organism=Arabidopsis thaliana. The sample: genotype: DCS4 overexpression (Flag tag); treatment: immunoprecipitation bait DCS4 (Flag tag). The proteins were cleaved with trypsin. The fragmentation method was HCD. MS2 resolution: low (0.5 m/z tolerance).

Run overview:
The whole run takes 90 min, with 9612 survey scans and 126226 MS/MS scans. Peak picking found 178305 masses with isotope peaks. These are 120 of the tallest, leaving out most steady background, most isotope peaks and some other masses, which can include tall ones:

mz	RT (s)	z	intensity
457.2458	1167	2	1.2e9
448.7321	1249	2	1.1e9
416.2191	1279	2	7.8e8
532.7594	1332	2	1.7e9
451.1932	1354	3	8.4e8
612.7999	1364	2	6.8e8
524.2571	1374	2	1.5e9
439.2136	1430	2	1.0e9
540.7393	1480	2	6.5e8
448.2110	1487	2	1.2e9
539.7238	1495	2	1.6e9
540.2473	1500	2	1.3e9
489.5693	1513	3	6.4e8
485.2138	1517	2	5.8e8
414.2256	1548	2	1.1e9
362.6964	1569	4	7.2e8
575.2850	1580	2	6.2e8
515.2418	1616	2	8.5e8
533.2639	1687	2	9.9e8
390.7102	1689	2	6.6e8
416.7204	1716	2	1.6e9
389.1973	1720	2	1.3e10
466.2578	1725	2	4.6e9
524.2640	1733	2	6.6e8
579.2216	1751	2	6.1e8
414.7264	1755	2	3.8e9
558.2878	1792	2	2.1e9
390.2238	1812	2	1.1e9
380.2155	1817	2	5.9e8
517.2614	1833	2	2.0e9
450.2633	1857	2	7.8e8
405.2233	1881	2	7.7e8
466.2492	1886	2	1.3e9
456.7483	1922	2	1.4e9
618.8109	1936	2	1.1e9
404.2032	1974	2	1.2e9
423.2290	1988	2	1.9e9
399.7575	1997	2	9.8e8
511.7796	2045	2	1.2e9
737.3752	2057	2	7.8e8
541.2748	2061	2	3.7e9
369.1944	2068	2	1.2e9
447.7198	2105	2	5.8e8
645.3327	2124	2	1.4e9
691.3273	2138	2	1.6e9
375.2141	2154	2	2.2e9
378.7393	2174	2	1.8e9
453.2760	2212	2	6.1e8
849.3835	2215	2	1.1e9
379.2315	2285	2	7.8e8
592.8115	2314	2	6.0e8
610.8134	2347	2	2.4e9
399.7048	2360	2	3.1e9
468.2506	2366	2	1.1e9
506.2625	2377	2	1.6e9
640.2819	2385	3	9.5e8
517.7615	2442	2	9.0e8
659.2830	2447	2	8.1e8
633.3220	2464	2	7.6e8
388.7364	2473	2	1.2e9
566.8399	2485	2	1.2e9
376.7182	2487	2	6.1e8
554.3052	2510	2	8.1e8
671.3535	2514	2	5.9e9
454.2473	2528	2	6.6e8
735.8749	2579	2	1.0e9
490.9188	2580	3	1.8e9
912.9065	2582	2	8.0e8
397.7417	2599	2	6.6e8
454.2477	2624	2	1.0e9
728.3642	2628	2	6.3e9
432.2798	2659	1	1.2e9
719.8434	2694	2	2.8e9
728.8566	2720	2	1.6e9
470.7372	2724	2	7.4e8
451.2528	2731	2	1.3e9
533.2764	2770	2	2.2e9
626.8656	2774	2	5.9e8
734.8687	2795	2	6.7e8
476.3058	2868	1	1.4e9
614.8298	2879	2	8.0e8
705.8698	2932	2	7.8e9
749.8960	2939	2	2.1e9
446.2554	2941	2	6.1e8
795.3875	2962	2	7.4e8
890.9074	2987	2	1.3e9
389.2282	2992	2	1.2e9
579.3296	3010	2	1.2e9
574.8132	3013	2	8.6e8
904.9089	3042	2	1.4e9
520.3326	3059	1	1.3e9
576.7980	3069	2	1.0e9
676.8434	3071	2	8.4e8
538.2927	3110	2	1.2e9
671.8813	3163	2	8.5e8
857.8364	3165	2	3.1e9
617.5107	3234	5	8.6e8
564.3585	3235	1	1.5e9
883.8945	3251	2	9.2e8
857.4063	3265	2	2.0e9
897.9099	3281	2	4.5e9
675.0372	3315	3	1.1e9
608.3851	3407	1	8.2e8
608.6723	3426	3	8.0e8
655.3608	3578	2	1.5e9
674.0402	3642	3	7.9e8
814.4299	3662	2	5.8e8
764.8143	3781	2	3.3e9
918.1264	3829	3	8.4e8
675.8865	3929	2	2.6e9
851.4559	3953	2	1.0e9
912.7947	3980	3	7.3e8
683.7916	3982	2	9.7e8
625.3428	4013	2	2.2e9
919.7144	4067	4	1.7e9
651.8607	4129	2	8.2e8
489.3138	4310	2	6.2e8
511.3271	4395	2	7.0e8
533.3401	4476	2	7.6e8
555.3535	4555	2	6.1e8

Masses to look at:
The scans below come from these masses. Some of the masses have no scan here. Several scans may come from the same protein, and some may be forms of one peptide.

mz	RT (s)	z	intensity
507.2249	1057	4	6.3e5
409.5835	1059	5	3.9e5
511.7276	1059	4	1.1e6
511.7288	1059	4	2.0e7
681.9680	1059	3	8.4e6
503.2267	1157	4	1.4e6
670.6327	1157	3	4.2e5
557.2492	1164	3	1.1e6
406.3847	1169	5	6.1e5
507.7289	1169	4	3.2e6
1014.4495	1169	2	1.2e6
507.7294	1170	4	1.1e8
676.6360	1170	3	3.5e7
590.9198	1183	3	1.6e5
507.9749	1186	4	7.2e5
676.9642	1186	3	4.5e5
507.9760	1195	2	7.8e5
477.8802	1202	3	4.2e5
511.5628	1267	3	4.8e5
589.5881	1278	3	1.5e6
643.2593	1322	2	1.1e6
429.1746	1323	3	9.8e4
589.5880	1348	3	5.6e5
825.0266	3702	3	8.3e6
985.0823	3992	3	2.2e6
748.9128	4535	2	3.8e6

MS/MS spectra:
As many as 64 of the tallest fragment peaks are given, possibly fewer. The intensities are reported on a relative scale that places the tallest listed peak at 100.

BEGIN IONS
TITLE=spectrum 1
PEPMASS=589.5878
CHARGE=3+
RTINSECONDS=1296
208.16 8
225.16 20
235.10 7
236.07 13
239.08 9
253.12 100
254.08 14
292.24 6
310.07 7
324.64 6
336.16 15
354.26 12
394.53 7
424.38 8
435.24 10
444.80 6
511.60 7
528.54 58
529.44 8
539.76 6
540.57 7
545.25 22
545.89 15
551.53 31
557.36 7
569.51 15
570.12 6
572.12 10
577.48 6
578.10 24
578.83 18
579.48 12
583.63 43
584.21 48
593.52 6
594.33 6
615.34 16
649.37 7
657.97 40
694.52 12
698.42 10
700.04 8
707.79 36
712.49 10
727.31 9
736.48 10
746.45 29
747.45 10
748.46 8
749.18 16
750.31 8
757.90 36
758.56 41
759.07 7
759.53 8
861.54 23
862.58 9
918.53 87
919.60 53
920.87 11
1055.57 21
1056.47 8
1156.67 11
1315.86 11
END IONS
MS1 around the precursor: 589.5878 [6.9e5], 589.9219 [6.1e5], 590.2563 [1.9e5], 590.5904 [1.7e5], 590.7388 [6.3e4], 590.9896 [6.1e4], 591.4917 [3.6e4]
Peak identities: 615.34 (y5); 746.45 (y6 +M); 861.54 (y7 +D); 918.53 (y8 +G); 1055.57 (y9 +H); 528.54 (y9++); 1156.67 (y10 +T); 578.83 (y10++); 657.97 (y12++ +SA); 707.79 (y13++ +V); 757.90 (y14++ +T); 551.53 (y15+++ +H); 253.12 (b2 +DH); 354.26 (b3 +T); 540.57 (b5 +VS); 712.49 (b7 +AT); 511.60 (b10++ +HGD); 749.18 (y14-H2O++); 235.10 (b2-H2O); 336.16 (b3-H2O); 435.24 (b4-H2O); 593.52 (b6-H2O); 694.52 (b7-H2O); 444.80 (b9-H2O++); 225.16 (a2); 698.42 (b13++ or y13-H2O++); 583.63 (parent-H2O+++); 747.45 (y6 isotope); 862.58 (y7 isotope); 919.60 (y8 isotope); 1056.47 (y9 isotope)
Putative peptide: DHTVSATHGDMDQNT(-h2o)R
P(correct): 50%
Other possibilities: DHTVSATHGDMD(-h2o)QNTR (confidence 35%)
Too few site-determining ions to place the modification firmly.
Protein: Eukaryotic initiation factor 4A-1 (EIF4A1, P41376) (or a close relative)

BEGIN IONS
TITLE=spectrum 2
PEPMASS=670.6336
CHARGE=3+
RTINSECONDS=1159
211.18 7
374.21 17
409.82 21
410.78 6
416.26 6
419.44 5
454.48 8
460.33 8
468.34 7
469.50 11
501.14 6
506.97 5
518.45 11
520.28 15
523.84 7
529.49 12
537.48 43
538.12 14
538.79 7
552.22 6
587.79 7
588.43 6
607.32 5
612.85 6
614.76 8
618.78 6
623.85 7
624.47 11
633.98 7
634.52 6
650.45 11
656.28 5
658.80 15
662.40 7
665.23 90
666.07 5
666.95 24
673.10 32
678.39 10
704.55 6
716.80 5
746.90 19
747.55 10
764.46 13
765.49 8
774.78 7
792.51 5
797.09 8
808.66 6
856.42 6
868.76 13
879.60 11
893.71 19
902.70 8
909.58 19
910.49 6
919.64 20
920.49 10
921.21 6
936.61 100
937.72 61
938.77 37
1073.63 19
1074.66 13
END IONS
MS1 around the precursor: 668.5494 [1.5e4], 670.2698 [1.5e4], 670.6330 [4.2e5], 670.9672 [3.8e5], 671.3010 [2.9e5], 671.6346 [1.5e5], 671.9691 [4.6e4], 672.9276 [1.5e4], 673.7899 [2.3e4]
Peak identities: 518.45 (y4); 764.46 (y6 +MD); 879.60 (y7 +D); 936.61 (y8 +G); 1073.63 (y9 +H); 537.48 (y9++); 666.95 (y12++ +SAT); 678.39 (b6); 469.50 (b9++ +SAT); 538.12 (b10++ +H); 746.90 (b14++); 919.64 (b9-H2O); 909.58 (b17-H2O++ or a9); 920.49 (b9-H2O isotope); 937.72 (y8 isotope)
Putative peptide: SRD(-h2o)HTVSATHGDMDQNTR
P(correct): 45%
Other possibilities: S(-h2o)RDHTVSATHGDMDQNTR (confidence 25%); SRDHT(-h2o)VSATHGDMDQNTR (confidence 20%)
Too few site-determining ions to place the modification firmly.
Protein: Eukaryotic initiation factor 4A-1 (EIF4A1, P41376) (or a close relative)

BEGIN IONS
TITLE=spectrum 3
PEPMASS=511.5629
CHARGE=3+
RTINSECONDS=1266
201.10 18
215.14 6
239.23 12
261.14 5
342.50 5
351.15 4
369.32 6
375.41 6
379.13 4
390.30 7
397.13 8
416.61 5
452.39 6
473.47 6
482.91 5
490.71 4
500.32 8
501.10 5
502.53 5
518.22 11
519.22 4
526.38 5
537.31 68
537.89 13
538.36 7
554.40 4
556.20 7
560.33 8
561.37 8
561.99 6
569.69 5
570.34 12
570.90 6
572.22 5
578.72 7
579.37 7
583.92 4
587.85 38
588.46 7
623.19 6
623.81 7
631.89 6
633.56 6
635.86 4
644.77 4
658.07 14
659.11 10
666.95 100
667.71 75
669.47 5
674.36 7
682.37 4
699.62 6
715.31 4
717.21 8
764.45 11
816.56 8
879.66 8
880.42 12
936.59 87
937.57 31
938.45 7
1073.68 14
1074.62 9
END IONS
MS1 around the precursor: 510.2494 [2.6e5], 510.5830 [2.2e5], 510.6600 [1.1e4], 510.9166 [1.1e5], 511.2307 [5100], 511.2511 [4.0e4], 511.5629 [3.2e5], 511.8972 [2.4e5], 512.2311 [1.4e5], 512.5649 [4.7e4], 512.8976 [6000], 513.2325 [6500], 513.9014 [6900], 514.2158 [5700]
Peak identities: 390.30 (y3 +NTR); 518.22 (y4 +Q); 633.56 (y5 +D); 764.45 (y6 +M); 879.66 (y7 +D); 936.59 (y8 +G); 1073.68 (y9 +H); 537.31 (y9++); 587.85 (y10++ +T); 666.95 (y12++ +SA); 201.10 (b2 +TV); 658.07 (y12-H2O++); 519.22 (y4 isotope); 937.57 (y8 isotope); 1074.62 (y9 isotope)
Putative peptide: TVSATHGDMDQNTR
P(correct): 99%
Protein: Eukaryotic initiation factor 4A-1 (EIF4A1, P41376) (or a close relative)

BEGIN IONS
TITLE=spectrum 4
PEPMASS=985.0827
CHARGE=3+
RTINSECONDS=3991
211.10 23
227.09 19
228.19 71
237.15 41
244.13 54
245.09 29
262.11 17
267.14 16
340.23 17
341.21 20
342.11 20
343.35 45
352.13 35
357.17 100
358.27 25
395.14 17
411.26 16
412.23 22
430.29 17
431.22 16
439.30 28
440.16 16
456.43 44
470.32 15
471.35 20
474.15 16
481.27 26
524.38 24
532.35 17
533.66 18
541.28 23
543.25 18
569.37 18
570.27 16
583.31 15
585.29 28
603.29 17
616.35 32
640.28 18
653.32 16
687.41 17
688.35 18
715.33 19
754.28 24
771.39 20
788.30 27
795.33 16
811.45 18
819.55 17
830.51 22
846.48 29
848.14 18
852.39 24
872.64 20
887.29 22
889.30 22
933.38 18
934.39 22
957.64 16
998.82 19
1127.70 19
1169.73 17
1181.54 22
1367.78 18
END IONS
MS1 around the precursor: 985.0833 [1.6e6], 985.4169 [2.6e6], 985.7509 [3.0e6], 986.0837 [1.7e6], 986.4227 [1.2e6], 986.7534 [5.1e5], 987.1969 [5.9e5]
Peak identities: 237.15 (y2 +AM(ox)); 352.13 (y3 +D); 715.33 (y6 +ESF); 852.39 (y7 +H); 1181.54 (y10 +DDV); 228.19 (b2 +LN); 357.17 (b3 +E); 456.43 (b4 +V); 569.37 (b5 +L); 887.29 (b15++); 481.27 (y4-H2O); 933.38 (y8-H2O); 340.23 (b3-NH3); 439.30 (b4-NH3); 358.27 (b3 isotope)
Putative peptide: LNEVLEGQDEFFTSYDDVHESFDAM(ox)
P(correct): 99%
Protein: Eukaryotic initiation factor 4A-1 (EIF4A1, P41376)

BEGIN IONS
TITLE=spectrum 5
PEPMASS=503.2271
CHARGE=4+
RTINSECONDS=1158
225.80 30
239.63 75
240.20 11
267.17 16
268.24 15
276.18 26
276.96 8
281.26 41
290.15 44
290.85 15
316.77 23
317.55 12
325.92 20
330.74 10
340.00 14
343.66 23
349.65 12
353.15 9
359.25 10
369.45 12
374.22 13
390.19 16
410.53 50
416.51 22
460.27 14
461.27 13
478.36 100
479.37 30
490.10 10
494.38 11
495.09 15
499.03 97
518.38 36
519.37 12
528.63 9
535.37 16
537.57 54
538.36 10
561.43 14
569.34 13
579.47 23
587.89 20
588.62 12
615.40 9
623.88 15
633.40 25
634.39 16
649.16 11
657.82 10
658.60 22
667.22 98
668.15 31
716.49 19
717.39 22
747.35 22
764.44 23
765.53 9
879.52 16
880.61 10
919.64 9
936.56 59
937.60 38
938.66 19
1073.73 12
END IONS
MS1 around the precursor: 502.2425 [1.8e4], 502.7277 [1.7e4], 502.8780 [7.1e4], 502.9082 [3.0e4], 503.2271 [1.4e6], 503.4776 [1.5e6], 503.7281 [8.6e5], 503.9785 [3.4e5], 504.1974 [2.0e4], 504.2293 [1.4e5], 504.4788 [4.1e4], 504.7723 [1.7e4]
Relative to scan 3, this peptide measures about 477.21 Da heavier. The peaks in common include scan 3's y4, y5, y6, y7, y8, y9++, y10++ and y12++.
Peak identities: 276.18 (y2 +TR); 390.19 (y3 +N); 518.38 (y4 +Q); 633.40 (y5 +D); 764.44 (y6 +M); 879.52 (y7 +D); 936.56 (y8 +G); 537.57 (y9++ +H); 587.89 (y10++ +T); 667.22 (y12++ +SA); 716.49 (y13++ +V); 478.36 (b4); 239.63 (b4++); 290.15 (b5++ +T); 340.00 (b6++ +V); 499.03 (parent-H2O++++); 479.37 (b4 isotope); 519.37 (y4 isotope); 880.61 (y7 isotope)
Putative peptide: SRD(-h2o)HTVSATHGDMDQNTR
P(correct): 55%
Other possibilities: S(-h2o)RDHTVSATHGDMDQNTR (confidence 30%)
Too few site-determining ions to place the modification firmly.
Protein: Eukaryotic initiation factor 4A-1 (EIF4A1, P41376) (or a close relative)

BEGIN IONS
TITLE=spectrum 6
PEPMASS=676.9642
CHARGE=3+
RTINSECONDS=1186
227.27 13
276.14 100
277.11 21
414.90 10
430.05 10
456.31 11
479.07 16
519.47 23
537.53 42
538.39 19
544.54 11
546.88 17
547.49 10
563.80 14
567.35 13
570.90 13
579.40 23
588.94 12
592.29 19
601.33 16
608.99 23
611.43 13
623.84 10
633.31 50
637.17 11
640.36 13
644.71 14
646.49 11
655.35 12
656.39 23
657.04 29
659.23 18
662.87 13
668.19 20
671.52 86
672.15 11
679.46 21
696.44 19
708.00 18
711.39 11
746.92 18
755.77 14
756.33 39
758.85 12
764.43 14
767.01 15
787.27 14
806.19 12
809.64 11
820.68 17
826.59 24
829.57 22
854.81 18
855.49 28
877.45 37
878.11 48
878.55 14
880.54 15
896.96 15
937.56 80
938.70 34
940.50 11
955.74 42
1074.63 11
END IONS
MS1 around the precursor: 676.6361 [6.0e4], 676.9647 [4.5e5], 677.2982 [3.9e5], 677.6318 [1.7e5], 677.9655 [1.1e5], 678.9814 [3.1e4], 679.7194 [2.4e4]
Peak identities: 276.14 (y2 +TR); 519.47 (y4 +QN(deam)); 880.54 (y7 +DMD); 937.56 (y8 +G); 1074.63 (y9 +H); 696.44 (b6); 955.74 (b9 +SAT); 546.88 (b10++ +H); 877.45 (b16++); 227.27 (b2-NH3); 679.46 (b6-NH3); 623.84 (y11++ or b12-H2O++); 938.70 (y8 isotope)
Putative peptide: SRDHTVSATHGDMDQN(deam)TR
P(correct): 90%
Protein: Eukaryotic initiation factor 4A-1 (EIF4A1, P41376) (or a close relative)

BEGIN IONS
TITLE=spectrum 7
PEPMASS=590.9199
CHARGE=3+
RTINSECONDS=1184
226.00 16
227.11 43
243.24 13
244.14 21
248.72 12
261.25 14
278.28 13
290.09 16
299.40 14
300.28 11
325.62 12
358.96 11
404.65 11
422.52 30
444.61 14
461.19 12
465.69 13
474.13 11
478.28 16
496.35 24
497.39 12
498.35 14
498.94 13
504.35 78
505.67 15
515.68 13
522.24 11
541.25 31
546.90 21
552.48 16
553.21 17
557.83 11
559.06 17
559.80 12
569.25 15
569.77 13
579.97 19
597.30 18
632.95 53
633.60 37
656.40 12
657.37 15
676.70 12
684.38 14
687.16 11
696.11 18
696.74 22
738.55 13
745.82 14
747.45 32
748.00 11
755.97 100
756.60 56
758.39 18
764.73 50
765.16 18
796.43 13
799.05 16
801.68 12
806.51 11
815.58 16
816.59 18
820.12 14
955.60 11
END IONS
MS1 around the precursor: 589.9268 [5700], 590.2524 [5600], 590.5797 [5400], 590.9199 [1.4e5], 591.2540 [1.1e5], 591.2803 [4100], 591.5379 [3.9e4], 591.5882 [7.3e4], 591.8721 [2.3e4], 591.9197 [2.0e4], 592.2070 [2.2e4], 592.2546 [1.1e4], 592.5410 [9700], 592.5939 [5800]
Against scan 6, the neutral mass is about 258.13 Da lighter. The peaks in common include that scan's b9 and b10++. Shifted by that mass: scan 6's y4 to 261.25 (y2 here).
Peak identities: 261.25 (y2 +QN); 764.73 (y14++); 496.35 (b4); 248.72 (b4++); 597.30 (b5 +T); 299.40 (b5++); 955.60 (b9); 546.90 (b10++ +H); 632.95 (b12++ +GD); 755.97 (b14++ +MD); 504.35 (b14+++); 820.12 (b15++ +Q); 227.11 (b2-NH3); 244.14 (b2 or y2-NH3); 478.28 (b9++ or b4-H2O)
Putative peptide: SRDHTVSATHGDMDQN
P(correct): 99%
Protein: Eukaryotic initiation factor 4A-1 (EIF4A1, P41376) (or a close relative)

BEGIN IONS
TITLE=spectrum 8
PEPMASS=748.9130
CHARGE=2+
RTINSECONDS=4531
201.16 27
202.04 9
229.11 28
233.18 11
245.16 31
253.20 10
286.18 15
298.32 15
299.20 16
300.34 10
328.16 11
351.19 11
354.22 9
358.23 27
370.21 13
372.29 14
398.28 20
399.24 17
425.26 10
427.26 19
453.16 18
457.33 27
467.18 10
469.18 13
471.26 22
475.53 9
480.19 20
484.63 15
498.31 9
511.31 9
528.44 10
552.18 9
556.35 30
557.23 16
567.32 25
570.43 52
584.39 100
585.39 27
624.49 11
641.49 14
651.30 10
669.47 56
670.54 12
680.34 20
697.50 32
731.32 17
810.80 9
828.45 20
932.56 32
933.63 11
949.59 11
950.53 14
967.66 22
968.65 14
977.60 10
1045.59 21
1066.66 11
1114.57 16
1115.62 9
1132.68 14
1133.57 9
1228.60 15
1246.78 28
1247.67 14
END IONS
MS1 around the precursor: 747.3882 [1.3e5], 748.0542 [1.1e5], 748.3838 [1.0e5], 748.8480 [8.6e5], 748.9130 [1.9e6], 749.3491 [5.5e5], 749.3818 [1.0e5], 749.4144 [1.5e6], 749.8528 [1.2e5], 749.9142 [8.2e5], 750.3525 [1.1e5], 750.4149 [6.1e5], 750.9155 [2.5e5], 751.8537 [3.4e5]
Peak identities: 245.16 (y2 +LL); 731.32 (y7); 828.45 (y8 +P); 298.32 (b3 +VVV); 427.26 (b4 +E); 556.35 (b5 +E); 669.47 (b6 +L); 967.66 (b9 +PSN); 1066.66 (b10 +V); 651.30 (b6-H2O); 949.59 (b9-H2O); 950.53 (b9-NH3); 670.54 (b6 isotope); 968.65 (b9 isotope)
Putative peptide: VVVEELPSNVADLL
P(correct): 99%
Protein: Eukaryotic initiation factor 4A-1 (EIF4A1, P41376) (or a close relative)

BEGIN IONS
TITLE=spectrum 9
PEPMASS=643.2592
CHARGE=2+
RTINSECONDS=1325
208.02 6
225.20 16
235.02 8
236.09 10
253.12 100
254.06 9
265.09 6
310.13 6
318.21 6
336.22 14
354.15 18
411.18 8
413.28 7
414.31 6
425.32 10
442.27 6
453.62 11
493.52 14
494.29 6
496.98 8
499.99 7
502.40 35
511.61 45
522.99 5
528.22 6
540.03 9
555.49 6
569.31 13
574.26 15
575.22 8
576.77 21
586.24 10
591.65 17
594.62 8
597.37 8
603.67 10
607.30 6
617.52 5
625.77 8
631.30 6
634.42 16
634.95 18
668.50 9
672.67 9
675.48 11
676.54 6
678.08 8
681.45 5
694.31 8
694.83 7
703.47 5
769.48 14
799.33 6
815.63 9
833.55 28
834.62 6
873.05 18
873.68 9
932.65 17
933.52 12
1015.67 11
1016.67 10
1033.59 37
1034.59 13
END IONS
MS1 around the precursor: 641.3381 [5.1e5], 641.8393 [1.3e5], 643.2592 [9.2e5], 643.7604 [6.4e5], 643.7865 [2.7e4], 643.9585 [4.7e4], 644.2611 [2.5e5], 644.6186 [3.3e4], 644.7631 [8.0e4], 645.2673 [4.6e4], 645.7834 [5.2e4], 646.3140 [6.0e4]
Peak identities: 265.09 (y2 +MD); 574.26 (y5 +HGD); 675.48 (y6 +T); 833.55 (y8 +SA); 932.65 (y9 +V); 1033.59 (y10 +T); 586.24 (y11++ +H); 253.12 (b2 +DH); 354.15 (b3 +T); 511.61 (b10++); 1015.67 (y10-H2O); 336.22 (b3-H2O); 502.40 (b10-H2O++); 225.20 (a2); 425.32 (a4 or b8++); 634.42 (parent-H2O++); 676.54 (y6 isotope); 834.62 (y8 isotope); 933.52 (y9 isotope); 1034.59 (y10 isotope)
Putative peptide: DHTVSATHGDMD
P(correct): 99%
Protein: Eukaryotic initiation factor 4A-1 (EIF4A1, P41376) (or a close relative)

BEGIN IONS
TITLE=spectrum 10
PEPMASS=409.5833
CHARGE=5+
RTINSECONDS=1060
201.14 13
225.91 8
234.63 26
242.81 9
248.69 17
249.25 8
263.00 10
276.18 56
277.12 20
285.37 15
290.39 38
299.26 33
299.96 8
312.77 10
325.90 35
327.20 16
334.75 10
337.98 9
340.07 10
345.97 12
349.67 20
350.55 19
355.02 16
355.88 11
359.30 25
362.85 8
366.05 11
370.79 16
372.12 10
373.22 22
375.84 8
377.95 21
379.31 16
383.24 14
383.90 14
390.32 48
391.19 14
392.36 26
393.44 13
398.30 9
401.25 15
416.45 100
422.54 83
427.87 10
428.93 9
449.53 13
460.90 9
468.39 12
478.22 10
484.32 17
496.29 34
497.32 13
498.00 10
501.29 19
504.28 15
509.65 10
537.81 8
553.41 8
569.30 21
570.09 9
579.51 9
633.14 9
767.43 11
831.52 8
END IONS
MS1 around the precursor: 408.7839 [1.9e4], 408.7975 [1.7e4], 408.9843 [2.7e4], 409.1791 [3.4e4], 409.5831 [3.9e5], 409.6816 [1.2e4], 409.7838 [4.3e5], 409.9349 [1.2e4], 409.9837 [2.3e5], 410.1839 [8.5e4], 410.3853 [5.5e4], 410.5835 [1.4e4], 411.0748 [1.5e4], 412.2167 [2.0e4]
Relative to scan 7, the neutral mass is about 273.14 Da heavier. The peaks in common include scan 7's b4, b4++ and b5++.
Peak identities: 276.18 (y2 +TR); 390.32 (y3 +N); 359.30 (b3 +SRD); 496.29 (b4 +H); 248.69 (b4++); 299.26 (b5++ +T); 427.87 (b8++ +VSA); 422.54 (b12+++); 537.81 (b10-H2O++); 478.22 (b9++ or b4-H2O); 633.14 (b12++ or y5); 391.19 (y3 isotope); 497.32 (b4 isotope)
Putative peptide: SRDHTVSATHGDM(ox)DQNTR
P(correct): 99%
Protein: Eukaryotic initiation factor 4A-1 (EIF4A1, P41376) (or a close relative)

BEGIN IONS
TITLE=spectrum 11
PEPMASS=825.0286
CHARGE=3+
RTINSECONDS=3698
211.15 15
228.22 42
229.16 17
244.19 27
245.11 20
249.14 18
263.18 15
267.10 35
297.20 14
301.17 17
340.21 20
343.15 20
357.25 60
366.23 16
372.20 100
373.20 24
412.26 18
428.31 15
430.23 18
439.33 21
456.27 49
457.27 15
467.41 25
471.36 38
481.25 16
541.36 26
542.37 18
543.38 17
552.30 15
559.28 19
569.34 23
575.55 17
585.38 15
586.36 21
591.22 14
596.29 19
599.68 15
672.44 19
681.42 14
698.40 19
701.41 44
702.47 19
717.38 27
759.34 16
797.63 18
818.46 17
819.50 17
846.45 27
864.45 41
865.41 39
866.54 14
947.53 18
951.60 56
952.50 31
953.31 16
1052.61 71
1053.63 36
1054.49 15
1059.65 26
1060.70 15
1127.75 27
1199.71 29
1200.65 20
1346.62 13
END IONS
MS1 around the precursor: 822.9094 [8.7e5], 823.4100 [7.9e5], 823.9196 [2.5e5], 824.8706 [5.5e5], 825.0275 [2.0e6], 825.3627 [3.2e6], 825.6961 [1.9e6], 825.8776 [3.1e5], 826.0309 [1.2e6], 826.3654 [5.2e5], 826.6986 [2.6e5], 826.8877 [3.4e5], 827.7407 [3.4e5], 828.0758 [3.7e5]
Relative to scan 4, the neutral mass is about 480.16 Da lighter. Shared peaks include that scan's b2, b3, b4 and b5. Moved by the same mass: that scan's y7 to 372.20 (y3 here), y10 to 701.41 (y6 here).
Peak identities: 372.20 (y3 +HES); 471.36 (y4 +V); 586.36 (y5 +D); 701.41 (y6 +D); 864.45 (y7 +Y); 951.60 (y8 +S); 1052.61 (y9 +T); 1199.71 (y10 +F); 1346.62 (y11 +F); 228.22 (b2 +LN); 357.25 (b3 +E); 456.27 (b4 +V); 569.34 (b5 +L); 698.40 (b6 +E); 1127.75 (b10); 846.45 (y7-H2O); 211.15 (b2-NH3); 340.21 (b3-NH3); 439.33 (b4-NH3); 681.42 (b6-NH3); 373.20 (y3 isotope); 457.27 (b4 isotope); 702.47 (y6 isotope); 952.50 (y8 isotope); 1053.63 (y9 isotope); 1200.65 (y10 isotope)
Putative peptide: LNEVLEGQDEFFTSYDDVHES
P(correct): 99%
Protein: Eukaryotic initiation factor 4A-1 (EIF4A1, P41376)

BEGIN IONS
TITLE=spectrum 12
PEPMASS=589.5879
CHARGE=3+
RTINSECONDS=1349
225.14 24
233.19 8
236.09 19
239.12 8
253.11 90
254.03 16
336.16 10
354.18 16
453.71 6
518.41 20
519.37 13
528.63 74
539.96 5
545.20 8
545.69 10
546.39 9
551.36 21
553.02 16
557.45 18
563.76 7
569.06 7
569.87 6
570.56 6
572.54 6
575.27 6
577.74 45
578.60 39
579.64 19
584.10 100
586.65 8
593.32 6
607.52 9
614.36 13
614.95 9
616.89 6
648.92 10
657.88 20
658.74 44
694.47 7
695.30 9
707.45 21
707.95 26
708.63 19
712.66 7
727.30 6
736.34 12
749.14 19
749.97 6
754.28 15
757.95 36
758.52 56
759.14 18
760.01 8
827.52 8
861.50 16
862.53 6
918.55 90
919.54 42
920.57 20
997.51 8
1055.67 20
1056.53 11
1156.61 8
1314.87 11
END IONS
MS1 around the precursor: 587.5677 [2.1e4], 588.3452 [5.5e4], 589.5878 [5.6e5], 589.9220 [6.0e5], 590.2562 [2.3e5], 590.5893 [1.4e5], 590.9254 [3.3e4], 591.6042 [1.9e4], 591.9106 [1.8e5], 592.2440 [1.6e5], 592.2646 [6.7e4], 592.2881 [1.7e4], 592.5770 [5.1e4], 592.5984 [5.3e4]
Relative to scan 9, this peptide measures about 481.24 Da heavier. The peaks in common include that scan's b2 and b3. Moved by the same mass: scan 9's y5 to 1055.67 (y9 here), y6 to 1156.61 (y10 here), y8 to 1314.87 (y12 here).
Peak identities: 518.41 (y4); 861.50 (y7 +DMD(-h2o)); 918.55 (y8 +G); 1055.67 (y9 +H); 528.63 (y9++); 1156.61 (y10 +T); 614.36 (y11++ +A); 1314.87 (y12 +S); 657.88 (y12++); 707.45 (y13++ +V); 757.95 (y14++ +T); 253.11 (b2 +DH); 354.18 (b3 +T); 712.66 (b7); 453.71 (b9++ +HG); 648.92 (y12-H2O++); 749.14 (y14-H2O++); 336.16 (b3-H2O); 593.32 (b6-H2O); 694.47 (b7-H2O); 225.14 (a2); 862.53 (y7 isotope); 919.54 (y8 isotope); 1056.53 (y9 isotope)
Putative peptide: DHTVSATHGDMD(-h2o)QNTR
P(correct): 60%
Other possibilities: DHTVSATHGD(-h2o)MDQNTR (confidence 25%)
Too few site-determining ions to place the modification firmly.
Protein: Eukaryotic initiation factor 4A-1 (EIF4A1, P41376) (or a close relative)

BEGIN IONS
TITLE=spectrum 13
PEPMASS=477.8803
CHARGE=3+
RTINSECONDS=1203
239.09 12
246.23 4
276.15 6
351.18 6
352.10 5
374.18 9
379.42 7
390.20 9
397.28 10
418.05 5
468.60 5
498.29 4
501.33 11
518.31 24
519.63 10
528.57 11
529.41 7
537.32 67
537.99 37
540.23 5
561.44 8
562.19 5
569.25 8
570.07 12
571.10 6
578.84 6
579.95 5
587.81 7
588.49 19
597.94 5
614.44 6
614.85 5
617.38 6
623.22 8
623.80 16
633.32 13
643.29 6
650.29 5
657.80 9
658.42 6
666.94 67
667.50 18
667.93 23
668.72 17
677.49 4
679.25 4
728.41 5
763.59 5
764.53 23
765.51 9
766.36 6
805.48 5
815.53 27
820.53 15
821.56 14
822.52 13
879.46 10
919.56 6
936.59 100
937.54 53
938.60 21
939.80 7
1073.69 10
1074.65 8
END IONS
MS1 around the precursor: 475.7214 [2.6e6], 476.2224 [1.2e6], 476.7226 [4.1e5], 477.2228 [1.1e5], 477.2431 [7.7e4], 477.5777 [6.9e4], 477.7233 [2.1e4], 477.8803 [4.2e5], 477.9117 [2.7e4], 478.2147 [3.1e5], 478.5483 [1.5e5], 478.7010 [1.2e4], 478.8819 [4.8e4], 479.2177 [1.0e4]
Against scan 3, this peptide measures about 101.05 Da lighter. Shared peaks include scan 3's y5, y6, y7, y8, y9, y9++, y10++ and y12++.
Peak identities: 390.20 (y3 +NTR); 518.31 (y4 +Q); 633.32 (y5 +D); 764.53 (y6 +M); 879.46 (y7 +D); 936.59 (y8 +G); 1073.69 (y9 +H); 537.32 (y9++); 587.81 (y10++ +T); 623.22 (y11++ +A); 666.94 (y12++ +S); 501.33 (y4-NH3); 528.57 (y9-H2O++); 570.07 (b11-H2O++); 765.51 (y6 isotope); 937.54 (y8 isotope); 1074.65 (y9 isotope)
Putative peptide: VSATHGDMDQNTR
P(correct): 99%
Protein: Eukaryotic initiation factor 4A-1 (EIF4A1, P41376) (or a close relative)

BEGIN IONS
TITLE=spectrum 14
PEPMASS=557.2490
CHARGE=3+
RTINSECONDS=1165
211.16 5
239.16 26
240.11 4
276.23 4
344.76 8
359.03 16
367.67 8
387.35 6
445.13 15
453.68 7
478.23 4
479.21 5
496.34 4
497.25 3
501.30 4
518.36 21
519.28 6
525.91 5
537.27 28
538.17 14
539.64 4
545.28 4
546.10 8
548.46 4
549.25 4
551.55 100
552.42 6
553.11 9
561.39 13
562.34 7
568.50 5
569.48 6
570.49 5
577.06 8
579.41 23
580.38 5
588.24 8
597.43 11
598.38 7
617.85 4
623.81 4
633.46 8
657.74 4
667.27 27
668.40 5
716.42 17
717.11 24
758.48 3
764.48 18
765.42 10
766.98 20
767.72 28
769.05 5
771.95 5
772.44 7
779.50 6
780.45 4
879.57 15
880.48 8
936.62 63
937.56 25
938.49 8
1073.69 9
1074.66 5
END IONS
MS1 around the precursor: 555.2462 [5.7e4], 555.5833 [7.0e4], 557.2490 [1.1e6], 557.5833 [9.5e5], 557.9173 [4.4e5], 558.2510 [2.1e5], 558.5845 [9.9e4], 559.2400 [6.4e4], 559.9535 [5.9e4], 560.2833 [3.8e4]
Compared with scan 3, this peptide measures about 137.06 Da heavier. The peaks in common include that scan's y5, y6, y7, y8, y9, y9++, y10++ and y12++.
Peak identities: 276.23 (y2 +TR); 518.36 (y4 +QN); 633.46 (y5 +D); 764.48 (y6 +M); 879.57 (y7 +D); 936.62 (y8 +G); 1073.69 (y9 +H); 537.27 (y9++); 588.24 (y10++ +T); 667.27 (y12++ +SA); 766.98 (y14++ +TV); 239.16 (b2 +HT); 496.34 (b5 +VSA); 597.43 (b6 +T); 577.06 (b11++); 211.16 (a2); 445.13 (y12+++ or b9-H2O++); 579.41 (b6-H2O or y10-NH3++); 716.42 (y13++ or b7-H2O); 551.55 (parent-H2O+++); 765.42 (y6 isotope); 880.48 (y7 isotope); 937.56 (y8 isotope); 1074.66 (y9 isotope)
Putative peptide: HTVSATHGDMDQNTR
P(correct): 99%
Protein: Eukaryotic initiation factor 4A-1 (EIF4A1, P41376) (or a close relative)

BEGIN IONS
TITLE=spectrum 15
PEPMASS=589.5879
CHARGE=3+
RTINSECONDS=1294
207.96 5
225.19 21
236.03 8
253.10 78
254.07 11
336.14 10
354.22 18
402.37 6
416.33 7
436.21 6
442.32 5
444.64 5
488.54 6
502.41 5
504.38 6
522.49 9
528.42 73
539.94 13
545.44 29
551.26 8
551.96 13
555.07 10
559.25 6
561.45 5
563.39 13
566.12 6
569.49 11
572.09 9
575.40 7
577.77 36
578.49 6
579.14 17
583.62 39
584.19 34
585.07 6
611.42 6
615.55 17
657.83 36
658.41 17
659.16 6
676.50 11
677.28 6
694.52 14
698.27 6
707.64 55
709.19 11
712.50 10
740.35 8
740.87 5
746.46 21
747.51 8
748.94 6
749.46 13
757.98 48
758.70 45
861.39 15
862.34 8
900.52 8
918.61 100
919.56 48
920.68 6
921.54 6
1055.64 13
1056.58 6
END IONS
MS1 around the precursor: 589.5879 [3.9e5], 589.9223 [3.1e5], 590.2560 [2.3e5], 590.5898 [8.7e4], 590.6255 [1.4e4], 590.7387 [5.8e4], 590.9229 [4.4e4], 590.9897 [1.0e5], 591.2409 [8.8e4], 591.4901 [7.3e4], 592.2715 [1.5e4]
Peak identities: 615.55 (y5); 746.46 (y6 +M); 861.39 (y7 +D); 918.61 (y8 +G); 1055.64 (y9 +H); 528.42 (y9++); 579.14 (y10++ +T); 657.83 (y12++ +SA); 707.64 (y13++ +V); 757.98 (y14++ +T); 253.10 (b2 +DH); 354.22 (b3 +T); 611.42 (b6 +VSA); 712.50 (b7 +T); 336.14 (b3-H2O); 694.52 (b7-H2O); 416.33 (b8-H2O++); 225.19 (a2); 583.62 (parent-H2O+++); 747.51 (y6 isotope); 862.34 (y7 isotope); 919.56 (y8 isotope); 1056.58 (y9 isotope)
Putative peptide: DHTVSATHGDMDQNT(-h2o)R
P(correct): 50%
Other possibilities: DHTVSATHGDMD(-h2o)QNTR (confidence 30%); DHTVSATHGD(-h2o)MDQNTR (confidence 5%)
Too few site-determining ions to place the modification firmly.
Protein: Eukaryotic initiation factor 4A-1 (EIF4A1, P41376) (or a close relative)

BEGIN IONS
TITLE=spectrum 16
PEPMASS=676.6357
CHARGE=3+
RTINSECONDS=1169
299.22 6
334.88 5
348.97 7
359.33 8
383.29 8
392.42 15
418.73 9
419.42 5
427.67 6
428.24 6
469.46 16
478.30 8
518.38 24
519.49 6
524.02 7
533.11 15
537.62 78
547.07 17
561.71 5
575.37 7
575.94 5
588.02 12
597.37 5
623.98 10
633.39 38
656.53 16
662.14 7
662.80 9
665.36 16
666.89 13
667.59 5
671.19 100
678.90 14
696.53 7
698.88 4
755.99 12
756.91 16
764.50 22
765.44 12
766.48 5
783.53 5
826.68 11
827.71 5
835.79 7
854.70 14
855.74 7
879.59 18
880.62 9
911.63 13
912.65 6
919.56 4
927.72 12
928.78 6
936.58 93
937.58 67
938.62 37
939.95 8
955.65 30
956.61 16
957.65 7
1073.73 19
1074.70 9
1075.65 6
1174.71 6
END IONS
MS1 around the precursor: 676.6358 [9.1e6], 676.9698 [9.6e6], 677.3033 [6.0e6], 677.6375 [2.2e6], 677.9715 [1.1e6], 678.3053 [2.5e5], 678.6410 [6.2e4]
Against scan 6, this peptide measures about 0.99 Da lighter. Shared peaks include scan 6's b6, b9 and b10++.
Peak identities: 518.38 (y4); 633.39 (y5 +D); 764.50 (y6 +M); 879.59 (y7 +D); 936.58 (y8 +G); 1073.73 (y9 +H); 537.62 (y9++); 1174.71 (y10 +T); 588.02 (y10++); 666.89 (y12++ +SA); 835.79 (y15++ +HTV); 359.33 (b3 +SRD); 597.37 (b5 +HT); 696.53 (b6 +V); 348.97 (b6++); 783.53 (b7 +S); 854.70 (b8 +A); 955.65 (b9 +T); 547.07 (b10++ +H); 575.37 (b11++ +G); 755.99 (b14++ +DMD); 927.72 (b17++ +QNT); 919.56 (y8-NH3); 392.42 (b7++ or y10+++); 826.68 (y15-H2O++ or a8); 519.49 (y4 isotope); 765.44 (y6 isotope); 855.74 (b8 isotope); 880.62 (y7 isotope); 937.58 (y8 isotope); 956.61 (b9 isotope); 1074.70 (y9 isotope)
Putative peptide: SRDHTVSATHGDMDQNTR
P(correct): 99%
Protein: Eukaryotic initiation factor 4A-1 (EIF4A1, P41376) (or a close relative)

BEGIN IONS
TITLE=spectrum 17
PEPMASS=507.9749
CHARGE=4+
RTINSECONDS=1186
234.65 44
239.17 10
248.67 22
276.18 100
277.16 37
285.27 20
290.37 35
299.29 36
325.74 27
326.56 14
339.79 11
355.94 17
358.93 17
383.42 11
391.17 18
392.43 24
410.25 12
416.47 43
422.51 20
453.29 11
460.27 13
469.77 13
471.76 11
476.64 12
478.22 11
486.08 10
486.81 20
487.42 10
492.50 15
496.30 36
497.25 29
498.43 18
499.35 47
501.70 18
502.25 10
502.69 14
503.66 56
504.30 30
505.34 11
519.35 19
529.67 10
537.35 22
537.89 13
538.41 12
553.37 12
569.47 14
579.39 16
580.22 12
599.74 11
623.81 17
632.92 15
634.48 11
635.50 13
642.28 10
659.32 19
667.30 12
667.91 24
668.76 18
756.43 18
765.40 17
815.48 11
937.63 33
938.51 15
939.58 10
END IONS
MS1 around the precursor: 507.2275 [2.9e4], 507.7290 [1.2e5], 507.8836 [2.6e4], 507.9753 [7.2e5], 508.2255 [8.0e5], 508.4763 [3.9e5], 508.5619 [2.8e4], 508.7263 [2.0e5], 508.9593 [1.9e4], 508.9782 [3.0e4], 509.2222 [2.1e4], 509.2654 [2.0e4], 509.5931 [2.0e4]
Same neutral mass as scan 6, in a different charge state and at about the same time. The peaks in common include that scan's y2, y4 and y8.
Peak identities: 276.18 (y2 +TR); 391.17 (y3 +N(deam)); 519.35 (y4 +Q); 634.48 (y5 +D); 765.40 (y6 +M); 937.63 (y8 +GD); 416.47 (y11+++ +ATH); 667.30 (y12++ +S); 496.30 (b4); 248.67 (b4++); 299.29 (b5++ +T); 392.43 (b7++ +VS); 632.92 (b12++); 478.22 (b9++ or b4-H2O); 537.89 (y9++ or b10-H2O++); 623.81 (y11++ or b12-H2O++); 503.66 (parent-H2O++++); 938.51 (y8 isotope)
Putative peptide: SRDHTVSATHGDMDQN(deam)TR
P(correct): 95%
Protein: Eukaryotic initiation factor 4A-1 (EIF4A1, P41376) (or a close relative)

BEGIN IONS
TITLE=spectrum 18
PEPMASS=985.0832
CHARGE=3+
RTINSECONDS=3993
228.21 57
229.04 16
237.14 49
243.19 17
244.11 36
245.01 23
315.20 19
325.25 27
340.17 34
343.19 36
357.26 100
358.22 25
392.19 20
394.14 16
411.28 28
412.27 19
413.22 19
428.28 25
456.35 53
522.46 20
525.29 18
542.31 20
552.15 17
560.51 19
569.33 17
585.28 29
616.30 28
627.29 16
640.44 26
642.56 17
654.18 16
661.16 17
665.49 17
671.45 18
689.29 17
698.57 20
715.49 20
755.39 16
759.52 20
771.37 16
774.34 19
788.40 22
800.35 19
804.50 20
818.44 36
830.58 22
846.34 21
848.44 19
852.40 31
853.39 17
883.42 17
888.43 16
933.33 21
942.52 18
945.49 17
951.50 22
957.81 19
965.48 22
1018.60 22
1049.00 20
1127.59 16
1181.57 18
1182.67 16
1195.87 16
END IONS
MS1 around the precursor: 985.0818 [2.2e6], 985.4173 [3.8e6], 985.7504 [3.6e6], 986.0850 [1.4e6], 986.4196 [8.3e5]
Same precursor as scan 4 and at about the same time. Shared peaks include that scan's b2, b3, b4, b5, y2, y7 and y10.
Peak identities: 237.14 (y2 +AM(ox)); 852.40 (y7); 951.50 (y8 +V); 1181.57 (y10 +DD); 228.21 (b2 +LN); 357.26 (b3 +E); 456.35 (b4 +V); 569.33 (b5 +L); 698.57 (b6 +E); 755.39 (b7 +G); 1127.59 (b10 +QDE); 340.17 (b3-NH3); 428.28 (a4); 358.22 (b3 isotope); 853.39 (y7 isotope); 1182.67 (y10 isotope)
Putative peptide: LNEVLEGQDEFFTSYDDVHESFDAM(ox)
P(correct): 99%
Protein: Eukaryotic initiation factor 4A-1 (EIF4A1, P41376)

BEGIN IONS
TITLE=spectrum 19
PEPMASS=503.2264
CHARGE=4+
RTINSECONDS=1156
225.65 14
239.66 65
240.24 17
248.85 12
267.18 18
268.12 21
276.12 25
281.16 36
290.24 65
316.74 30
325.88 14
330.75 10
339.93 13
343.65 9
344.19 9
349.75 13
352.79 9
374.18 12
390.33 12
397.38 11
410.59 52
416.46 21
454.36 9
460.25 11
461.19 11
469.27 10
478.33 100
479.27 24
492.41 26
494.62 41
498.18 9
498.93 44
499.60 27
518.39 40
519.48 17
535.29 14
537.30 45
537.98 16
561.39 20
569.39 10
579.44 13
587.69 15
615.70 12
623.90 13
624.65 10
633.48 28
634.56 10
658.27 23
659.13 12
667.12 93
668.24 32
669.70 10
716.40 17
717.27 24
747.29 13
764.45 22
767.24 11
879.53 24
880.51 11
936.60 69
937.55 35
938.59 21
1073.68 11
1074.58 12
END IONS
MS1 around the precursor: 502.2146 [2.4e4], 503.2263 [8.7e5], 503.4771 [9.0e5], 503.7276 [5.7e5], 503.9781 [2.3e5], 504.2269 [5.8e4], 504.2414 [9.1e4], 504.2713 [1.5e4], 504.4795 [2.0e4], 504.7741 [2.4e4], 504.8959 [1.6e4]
Against scan 16, this peptide measures about 18.01 Da lighter. Shared peaks include that scan's y4, y5, y6, y7, y8, y9, y9++ and y12++. Shifted by that mass, divided by the ion's charge: scan 16's b6++ to 339.93, b10++ to 537.98.
Peak identities: 390.33 (y3 +NTR); 518.39 (y4 +Q); 633.48 (y5 +D); 764.45 (y6 +M); 879.53 (y7 +D); 936.60 (y8 +G); 1073.68 (y9 +H); 537.30 (y9++); 667.12 (y12++ +SAT); 716.40 (y13++ +V); 767.24 (y14++ +T); 478.33 (b4); 239.66 (b4++); 290.24 (b5++ +T); 339.93 (b6++ +V); 1074.58 (b10); 537.98 (b10++); 561.39 (b5-H2O); 498.93 (parent-H2O++++); 479.27 (b4 isotope); 519.48 (y4 isotope); 634.56 (y5 isotope); 880.51 (y7 isotope)
Putative peptide: SRD(-h2o)HTVSATHGDMDQNTR
P(correct): 55%
Other possibilities: S(-h2o)RDHTVSATHGDMDQNTR (confidence 30%)
Too few site-determining ions to place the modification firmly.
Protein: Eukaryotic initiation factor 4A-1 (EIF4A1, P41376) (or a close relative)

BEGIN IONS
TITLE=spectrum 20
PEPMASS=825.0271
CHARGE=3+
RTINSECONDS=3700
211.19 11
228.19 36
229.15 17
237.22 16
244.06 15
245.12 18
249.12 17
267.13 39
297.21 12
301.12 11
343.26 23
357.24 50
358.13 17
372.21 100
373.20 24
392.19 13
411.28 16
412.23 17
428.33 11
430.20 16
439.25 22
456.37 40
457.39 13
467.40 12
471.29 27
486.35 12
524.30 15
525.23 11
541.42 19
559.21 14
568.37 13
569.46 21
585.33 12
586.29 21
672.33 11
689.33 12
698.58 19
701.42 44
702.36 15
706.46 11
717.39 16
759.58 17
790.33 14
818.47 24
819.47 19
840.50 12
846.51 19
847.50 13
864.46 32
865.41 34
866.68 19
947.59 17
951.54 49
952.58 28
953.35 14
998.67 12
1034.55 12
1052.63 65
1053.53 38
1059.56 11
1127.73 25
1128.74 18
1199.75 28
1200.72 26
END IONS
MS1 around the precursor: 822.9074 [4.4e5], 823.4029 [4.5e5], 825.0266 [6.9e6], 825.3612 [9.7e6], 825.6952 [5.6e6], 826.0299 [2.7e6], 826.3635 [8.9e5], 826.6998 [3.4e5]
The same precursor as scan 11 and at about the same time. Shared peaks include that scan's y3, y4, y5, y6, y7, y8, y9 and y10.
Peak identities: 372.21 (y3 +HES); 471.29 (y4 +V); 586.29 (y5 +D); 701.42 (y6 +D); 864.46 (y7 +Y); 951.54 (y8 +S); 1052.63 (y9 +T); 1199.75 (y10 +F); 228.19 (b2 +LN); 357.24 (b3 +E); 456.37 (b4 +V); 569.46 (b5 +L); 698.58 (b6 +E); 998.67 (b9 +GQD); 1127.73 (b10 +E); 568.37 (y5-H2O); 846.51 (y7-H2O); 1034.55 (y9-H2O); 211.19 (b2-NH3); 439.25 (b4-NH3); 358.13 (b3 isotope); 373.20 (y3 isotope); 457.39 (b4 isotope); 702.36 (y6 isotope); 847.50 (y7-H2O isotope); 952.58 (y8 isotope); 1053.53 (y9 isotope); 1128.74 (b10 isotope); 1200.72 (y10 isotope)
Putative peptide: LNEVLEGQDEFFTSYDDVHES
P(correct): 99%
Protein: Eukaryotic initiation factor 4A-1 (EIF4A1, P41376)

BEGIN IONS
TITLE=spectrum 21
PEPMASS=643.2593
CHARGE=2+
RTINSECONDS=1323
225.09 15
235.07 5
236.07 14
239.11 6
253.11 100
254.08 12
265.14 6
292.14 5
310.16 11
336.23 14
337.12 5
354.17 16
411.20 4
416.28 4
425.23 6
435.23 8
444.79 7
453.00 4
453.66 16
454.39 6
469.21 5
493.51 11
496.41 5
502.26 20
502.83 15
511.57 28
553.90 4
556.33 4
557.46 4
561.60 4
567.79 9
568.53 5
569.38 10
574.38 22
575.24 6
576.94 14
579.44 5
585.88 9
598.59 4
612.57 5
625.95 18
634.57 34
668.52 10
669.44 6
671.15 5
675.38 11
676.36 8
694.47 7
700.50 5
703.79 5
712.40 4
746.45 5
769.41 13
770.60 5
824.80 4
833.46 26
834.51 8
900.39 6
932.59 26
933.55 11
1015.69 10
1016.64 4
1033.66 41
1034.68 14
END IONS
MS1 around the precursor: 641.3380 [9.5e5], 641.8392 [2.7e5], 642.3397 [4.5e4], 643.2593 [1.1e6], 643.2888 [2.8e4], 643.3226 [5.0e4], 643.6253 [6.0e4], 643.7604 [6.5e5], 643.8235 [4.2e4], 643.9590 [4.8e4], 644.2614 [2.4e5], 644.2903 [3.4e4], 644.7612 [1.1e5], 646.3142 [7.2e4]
The same precursor as scan 9 and at about the same time. The peaks in common include that scan's b10++, y2, y5, y6, y8, y9, y10 and y11++.
Peak identities: 265.14 (y2 +MD); 574.38 (y5 +HGD); 675.38 (y6 +T); 746.45 (y7 +A); 833.46 (y8 +S); 932.59 (y9 +V); 1033.66 (y10 +T); 585.88 (y11++ +H); 253.11 (b2 +DH); 354.17 (b3 +T); 712.40 (b7); 511.57 (b10++ +HGD); 556.33 (y5-H2O); 336.23 (b3-H2O); 435.23 (b4-H2O); 694.47 (b7-H2O); 225.09 (a2); 576.94 (b11++ or y11-H2O++); 634.57 (parent-H2O++); 575.24 (y5 isotope); 834.51 (y8 isotope); 933.55 (y9 isotope); 1034.68 (y10 isotope)
Putative peptide: DHTVSATHGDMD
P(correct): 99%
Protein: Eukaryotic initiation factor 4A-1 (EIF4A1, P41376) (or a close relative)

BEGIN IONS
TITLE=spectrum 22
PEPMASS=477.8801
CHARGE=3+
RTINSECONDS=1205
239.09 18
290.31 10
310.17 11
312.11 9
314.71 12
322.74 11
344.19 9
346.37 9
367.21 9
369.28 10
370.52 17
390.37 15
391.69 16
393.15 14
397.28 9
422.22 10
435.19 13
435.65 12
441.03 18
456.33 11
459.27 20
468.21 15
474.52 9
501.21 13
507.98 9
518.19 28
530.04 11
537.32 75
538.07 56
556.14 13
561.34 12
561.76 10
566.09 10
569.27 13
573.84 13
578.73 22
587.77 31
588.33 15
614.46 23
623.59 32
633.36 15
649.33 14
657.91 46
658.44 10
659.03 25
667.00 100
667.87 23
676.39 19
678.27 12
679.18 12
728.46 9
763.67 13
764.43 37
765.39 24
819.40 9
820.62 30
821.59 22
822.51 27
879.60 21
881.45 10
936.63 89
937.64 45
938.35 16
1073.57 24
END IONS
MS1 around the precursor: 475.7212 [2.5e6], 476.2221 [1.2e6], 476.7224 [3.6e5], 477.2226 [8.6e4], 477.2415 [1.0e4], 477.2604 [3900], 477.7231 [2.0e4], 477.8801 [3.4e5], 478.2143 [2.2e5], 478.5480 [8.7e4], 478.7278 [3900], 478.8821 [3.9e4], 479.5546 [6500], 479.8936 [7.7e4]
The same precursor as scan 13 and at about the same time. Recurring here: that scan's y6, y7, y8, y9, y9++, y10++, y11++ and y12++.
Peak identities: 390.37 (y3 +NTR); 518.19 (y4 +Q); 633.36 (y5 +D); 764.43 (y6 +M); 879.60 (y7 +D); 936.63 (y8 +G); 1073.57 (y9 +H); 537.32 (y9++); 587.77 (y10++ +T); 623.59 (y11++ +A); 667.00 (y12++ +S); 657.91 (y12-H2O++); 765.39 (y6 isotope); 937.64 (y8 isotope)
Putative peptide: VSATHGDMDQNTR
P(correct): 99%
Protein: Eukaryotic initiation factor 4A-1 (EIF4A1, P41376) (or a close relative)

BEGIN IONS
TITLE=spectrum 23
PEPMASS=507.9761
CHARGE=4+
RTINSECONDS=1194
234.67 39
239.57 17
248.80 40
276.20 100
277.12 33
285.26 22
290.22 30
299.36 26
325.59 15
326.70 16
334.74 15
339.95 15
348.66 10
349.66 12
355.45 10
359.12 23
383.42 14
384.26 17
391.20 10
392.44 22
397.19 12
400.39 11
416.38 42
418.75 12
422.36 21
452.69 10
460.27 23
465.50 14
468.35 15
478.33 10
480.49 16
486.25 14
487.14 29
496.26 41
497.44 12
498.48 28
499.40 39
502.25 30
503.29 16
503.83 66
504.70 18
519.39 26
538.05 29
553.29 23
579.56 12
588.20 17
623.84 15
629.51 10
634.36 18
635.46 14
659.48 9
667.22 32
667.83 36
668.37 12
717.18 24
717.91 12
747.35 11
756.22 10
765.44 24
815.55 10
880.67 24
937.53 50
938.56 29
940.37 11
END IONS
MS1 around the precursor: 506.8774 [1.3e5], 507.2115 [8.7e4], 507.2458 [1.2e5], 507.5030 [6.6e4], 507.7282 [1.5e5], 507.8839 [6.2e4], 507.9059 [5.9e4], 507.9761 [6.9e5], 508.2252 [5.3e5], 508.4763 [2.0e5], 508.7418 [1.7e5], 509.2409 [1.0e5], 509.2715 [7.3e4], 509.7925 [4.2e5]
The same neutral mass as scan 6, at another charge and at about the same time. Shared peaks include scan 6's y2, y4 and y8.
Peak identities: 276.20 (y2 +TR); 391.20 (y3 +N(deam)); 519.39 (y4 +Q); 634.36 (y5 +D); 765.44 (y6 +M); 937.53 (y8 +GD); 416.38 (y11+++ +ATH); 667.22 (y12++ +S); 717.18 (y13++ +V); 496.26 (b4); 248.80 (b4++); 299.36 (b5++ +T); 392.44 (b7++ +VS); 756.22 (b14++); 359.12 (b3 or y9+++); 538.05 (y9++ or b10-H2O++); 623.84 (y11++ or b12-H2O++); 503.83 (parent-H2O++++); 497.44 (b4 isotope); 938.56 (y8 isotope)
Putative peptide: SRDHTVSATHGDMDQN(deam)TR
P(correct): 98%
Protein: Eukaryotic initiation factor 4A-1 (EIF4A1, P41376) (or a close relative)

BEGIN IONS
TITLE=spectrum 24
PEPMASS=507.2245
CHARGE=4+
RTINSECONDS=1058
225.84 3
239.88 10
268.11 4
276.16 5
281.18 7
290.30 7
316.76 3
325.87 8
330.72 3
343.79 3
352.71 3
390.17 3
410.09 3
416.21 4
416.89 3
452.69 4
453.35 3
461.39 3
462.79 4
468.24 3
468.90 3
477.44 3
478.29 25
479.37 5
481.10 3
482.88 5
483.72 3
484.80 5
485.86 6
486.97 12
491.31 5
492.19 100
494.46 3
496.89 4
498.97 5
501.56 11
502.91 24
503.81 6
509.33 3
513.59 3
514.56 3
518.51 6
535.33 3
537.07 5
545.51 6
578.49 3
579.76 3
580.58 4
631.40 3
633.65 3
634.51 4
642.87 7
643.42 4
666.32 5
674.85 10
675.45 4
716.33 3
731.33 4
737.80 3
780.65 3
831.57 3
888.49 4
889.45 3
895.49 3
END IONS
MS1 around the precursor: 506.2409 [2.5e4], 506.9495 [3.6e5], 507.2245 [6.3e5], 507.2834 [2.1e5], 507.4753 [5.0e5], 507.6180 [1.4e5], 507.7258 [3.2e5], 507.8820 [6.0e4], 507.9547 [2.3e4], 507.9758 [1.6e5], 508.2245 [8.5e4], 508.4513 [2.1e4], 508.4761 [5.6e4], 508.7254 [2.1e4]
Relative to scan 10, the neutral mass is about 18.01 Da lighter. Recurring here: that scan's y2 and y3. Shifted by that mass, divided by the ion's charge: scan 10's b4 to 478.29, b4++ to 239.88.
Peak identities: 276.16 (y2 +TR); 390.17 (y3 +N); 895.49 (y7); 674.85 (y12++); 478.29 (b4); 239.88 (b4++); 502.91 (parent-H2O++++); 479.37 (b4 isotope)
Putative peptide: SRD(-h2o)HTVSATHGDM(ox)DQNTR
P(correct): 50%
Other possibilities: S(-h2o)RDHTVSATHGDM(ox)DQNTR (confidence 35%)
Too few site-determining ions to place the modification firmly.
Protein: Eukaryotic initiation factor 4A-1 (EIF4A1, P41376) (or a close relative)

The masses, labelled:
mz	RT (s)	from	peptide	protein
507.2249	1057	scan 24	SRD(-h2o)HTVSATHGDM(ox)DQNTR (site uncertain)	EIF4A1 (or a close relative)
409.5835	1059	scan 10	SRDHTVSATHGDM(ox)DQNTR	EIF4A1 (or a close relative)
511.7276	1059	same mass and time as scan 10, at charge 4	SRDHTVSATHGDM(ox)DQNTR	EIF4A1 (or a close relative)
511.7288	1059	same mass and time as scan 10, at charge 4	SRDHTVSATHGDM(ox)DQNTR	EIF4A1 (or a close relative)
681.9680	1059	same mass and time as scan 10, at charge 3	SRDHTVSATHGDM(ox)DQNTR	EIF4A1 (or a close relative)
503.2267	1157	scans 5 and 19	SRD(-h2o)HTVSATHGDMDQNTR (site uncertain)	EIF4A1 (or a close relative)
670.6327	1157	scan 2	SRD(-h2o)HTVSATHGDMDQNTR (site uncertain)	EIF4A1 (or a close relative)
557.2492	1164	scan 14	HTVSATHGDMDQNTR	EIF4A1 (or a close relative)
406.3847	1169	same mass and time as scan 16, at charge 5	SRDHTVSATHGDMDQNTR	EIF4A1 (or a close relative)
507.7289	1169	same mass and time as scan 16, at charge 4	SRDHTVSATHGDMDQNTR	EIF4A1 (or a close relative)
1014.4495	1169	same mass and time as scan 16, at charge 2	SRDHTVSATHGDMDQNTR	EIF4A1 (or a close relative)
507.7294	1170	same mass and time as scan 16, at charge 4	SRDHTVSATHGDMDQNTR	EIF4A1 (or a close relative)
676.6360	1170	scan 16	SRDHTVSATHGDMDQNTR	EIF4A1 (or a close relative)
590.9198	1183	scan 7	SRDHTVSATHGDMDQN	EIF4A1 (or a close relative)
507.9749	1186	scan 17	SRDHTVSATHGDMDQN(deam)TR	EIF4A1 (or a close relative)
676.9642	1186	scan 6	SRDHTVSATHGDMDQN(deam)TR	EIF4A1 (or a close relative)
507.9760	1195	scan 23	SRDHTVSATHGDMDQN(deam)TR	EIF4A1 (or a close relative)
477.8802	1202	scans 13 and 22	VSATHGDMDQNTR	EIF4A1 (or a close relative)
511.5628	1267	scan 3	TVSATHGDMDQNTR	EIF4A1 (or a close relative)
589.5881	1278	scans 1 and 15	DHTVSATHGDMDQNT(-h2o)R (site uncertain)	EIF4A1 (or a close relative)
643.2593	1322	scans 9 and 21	DHTVSATHGDMD	EIF4A1 (or a close relative)
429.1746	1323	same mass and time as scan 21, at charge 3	DHTVSATHGDMD	EIF4A1 (or a close relative)
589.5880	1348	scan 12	DHTVSATHGDMD(-h2o)QNTR (site uncertain)	EIF4A1 (or a close relative)
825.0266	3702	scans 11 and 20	LNEVLEGQDEFFTSYDDVHES	EIF4A1
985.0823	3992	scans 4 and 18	LNEVLEGQDEFFTSYDDVHESFDAM(ox)	EIF4A1
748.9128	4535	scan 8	VVVEELPSNVADLL	EIF4A1 (or a close relative)

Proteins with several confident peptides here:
- Scans 1, 2, 3, 4, 5, 6, 7, 8, 9, 10, 11, 12, 13, 14, 15, 16, 17, 18, 19, 20, 21, 22, 23 and 24: 10 peptides of Eukaryotic initiation factor 4A-1 (EIF4A1, P41376). These scans cover residues 20-44, 300-317 and 399-412 of its 412 residues. 8 of the peptides could also come from a close relative.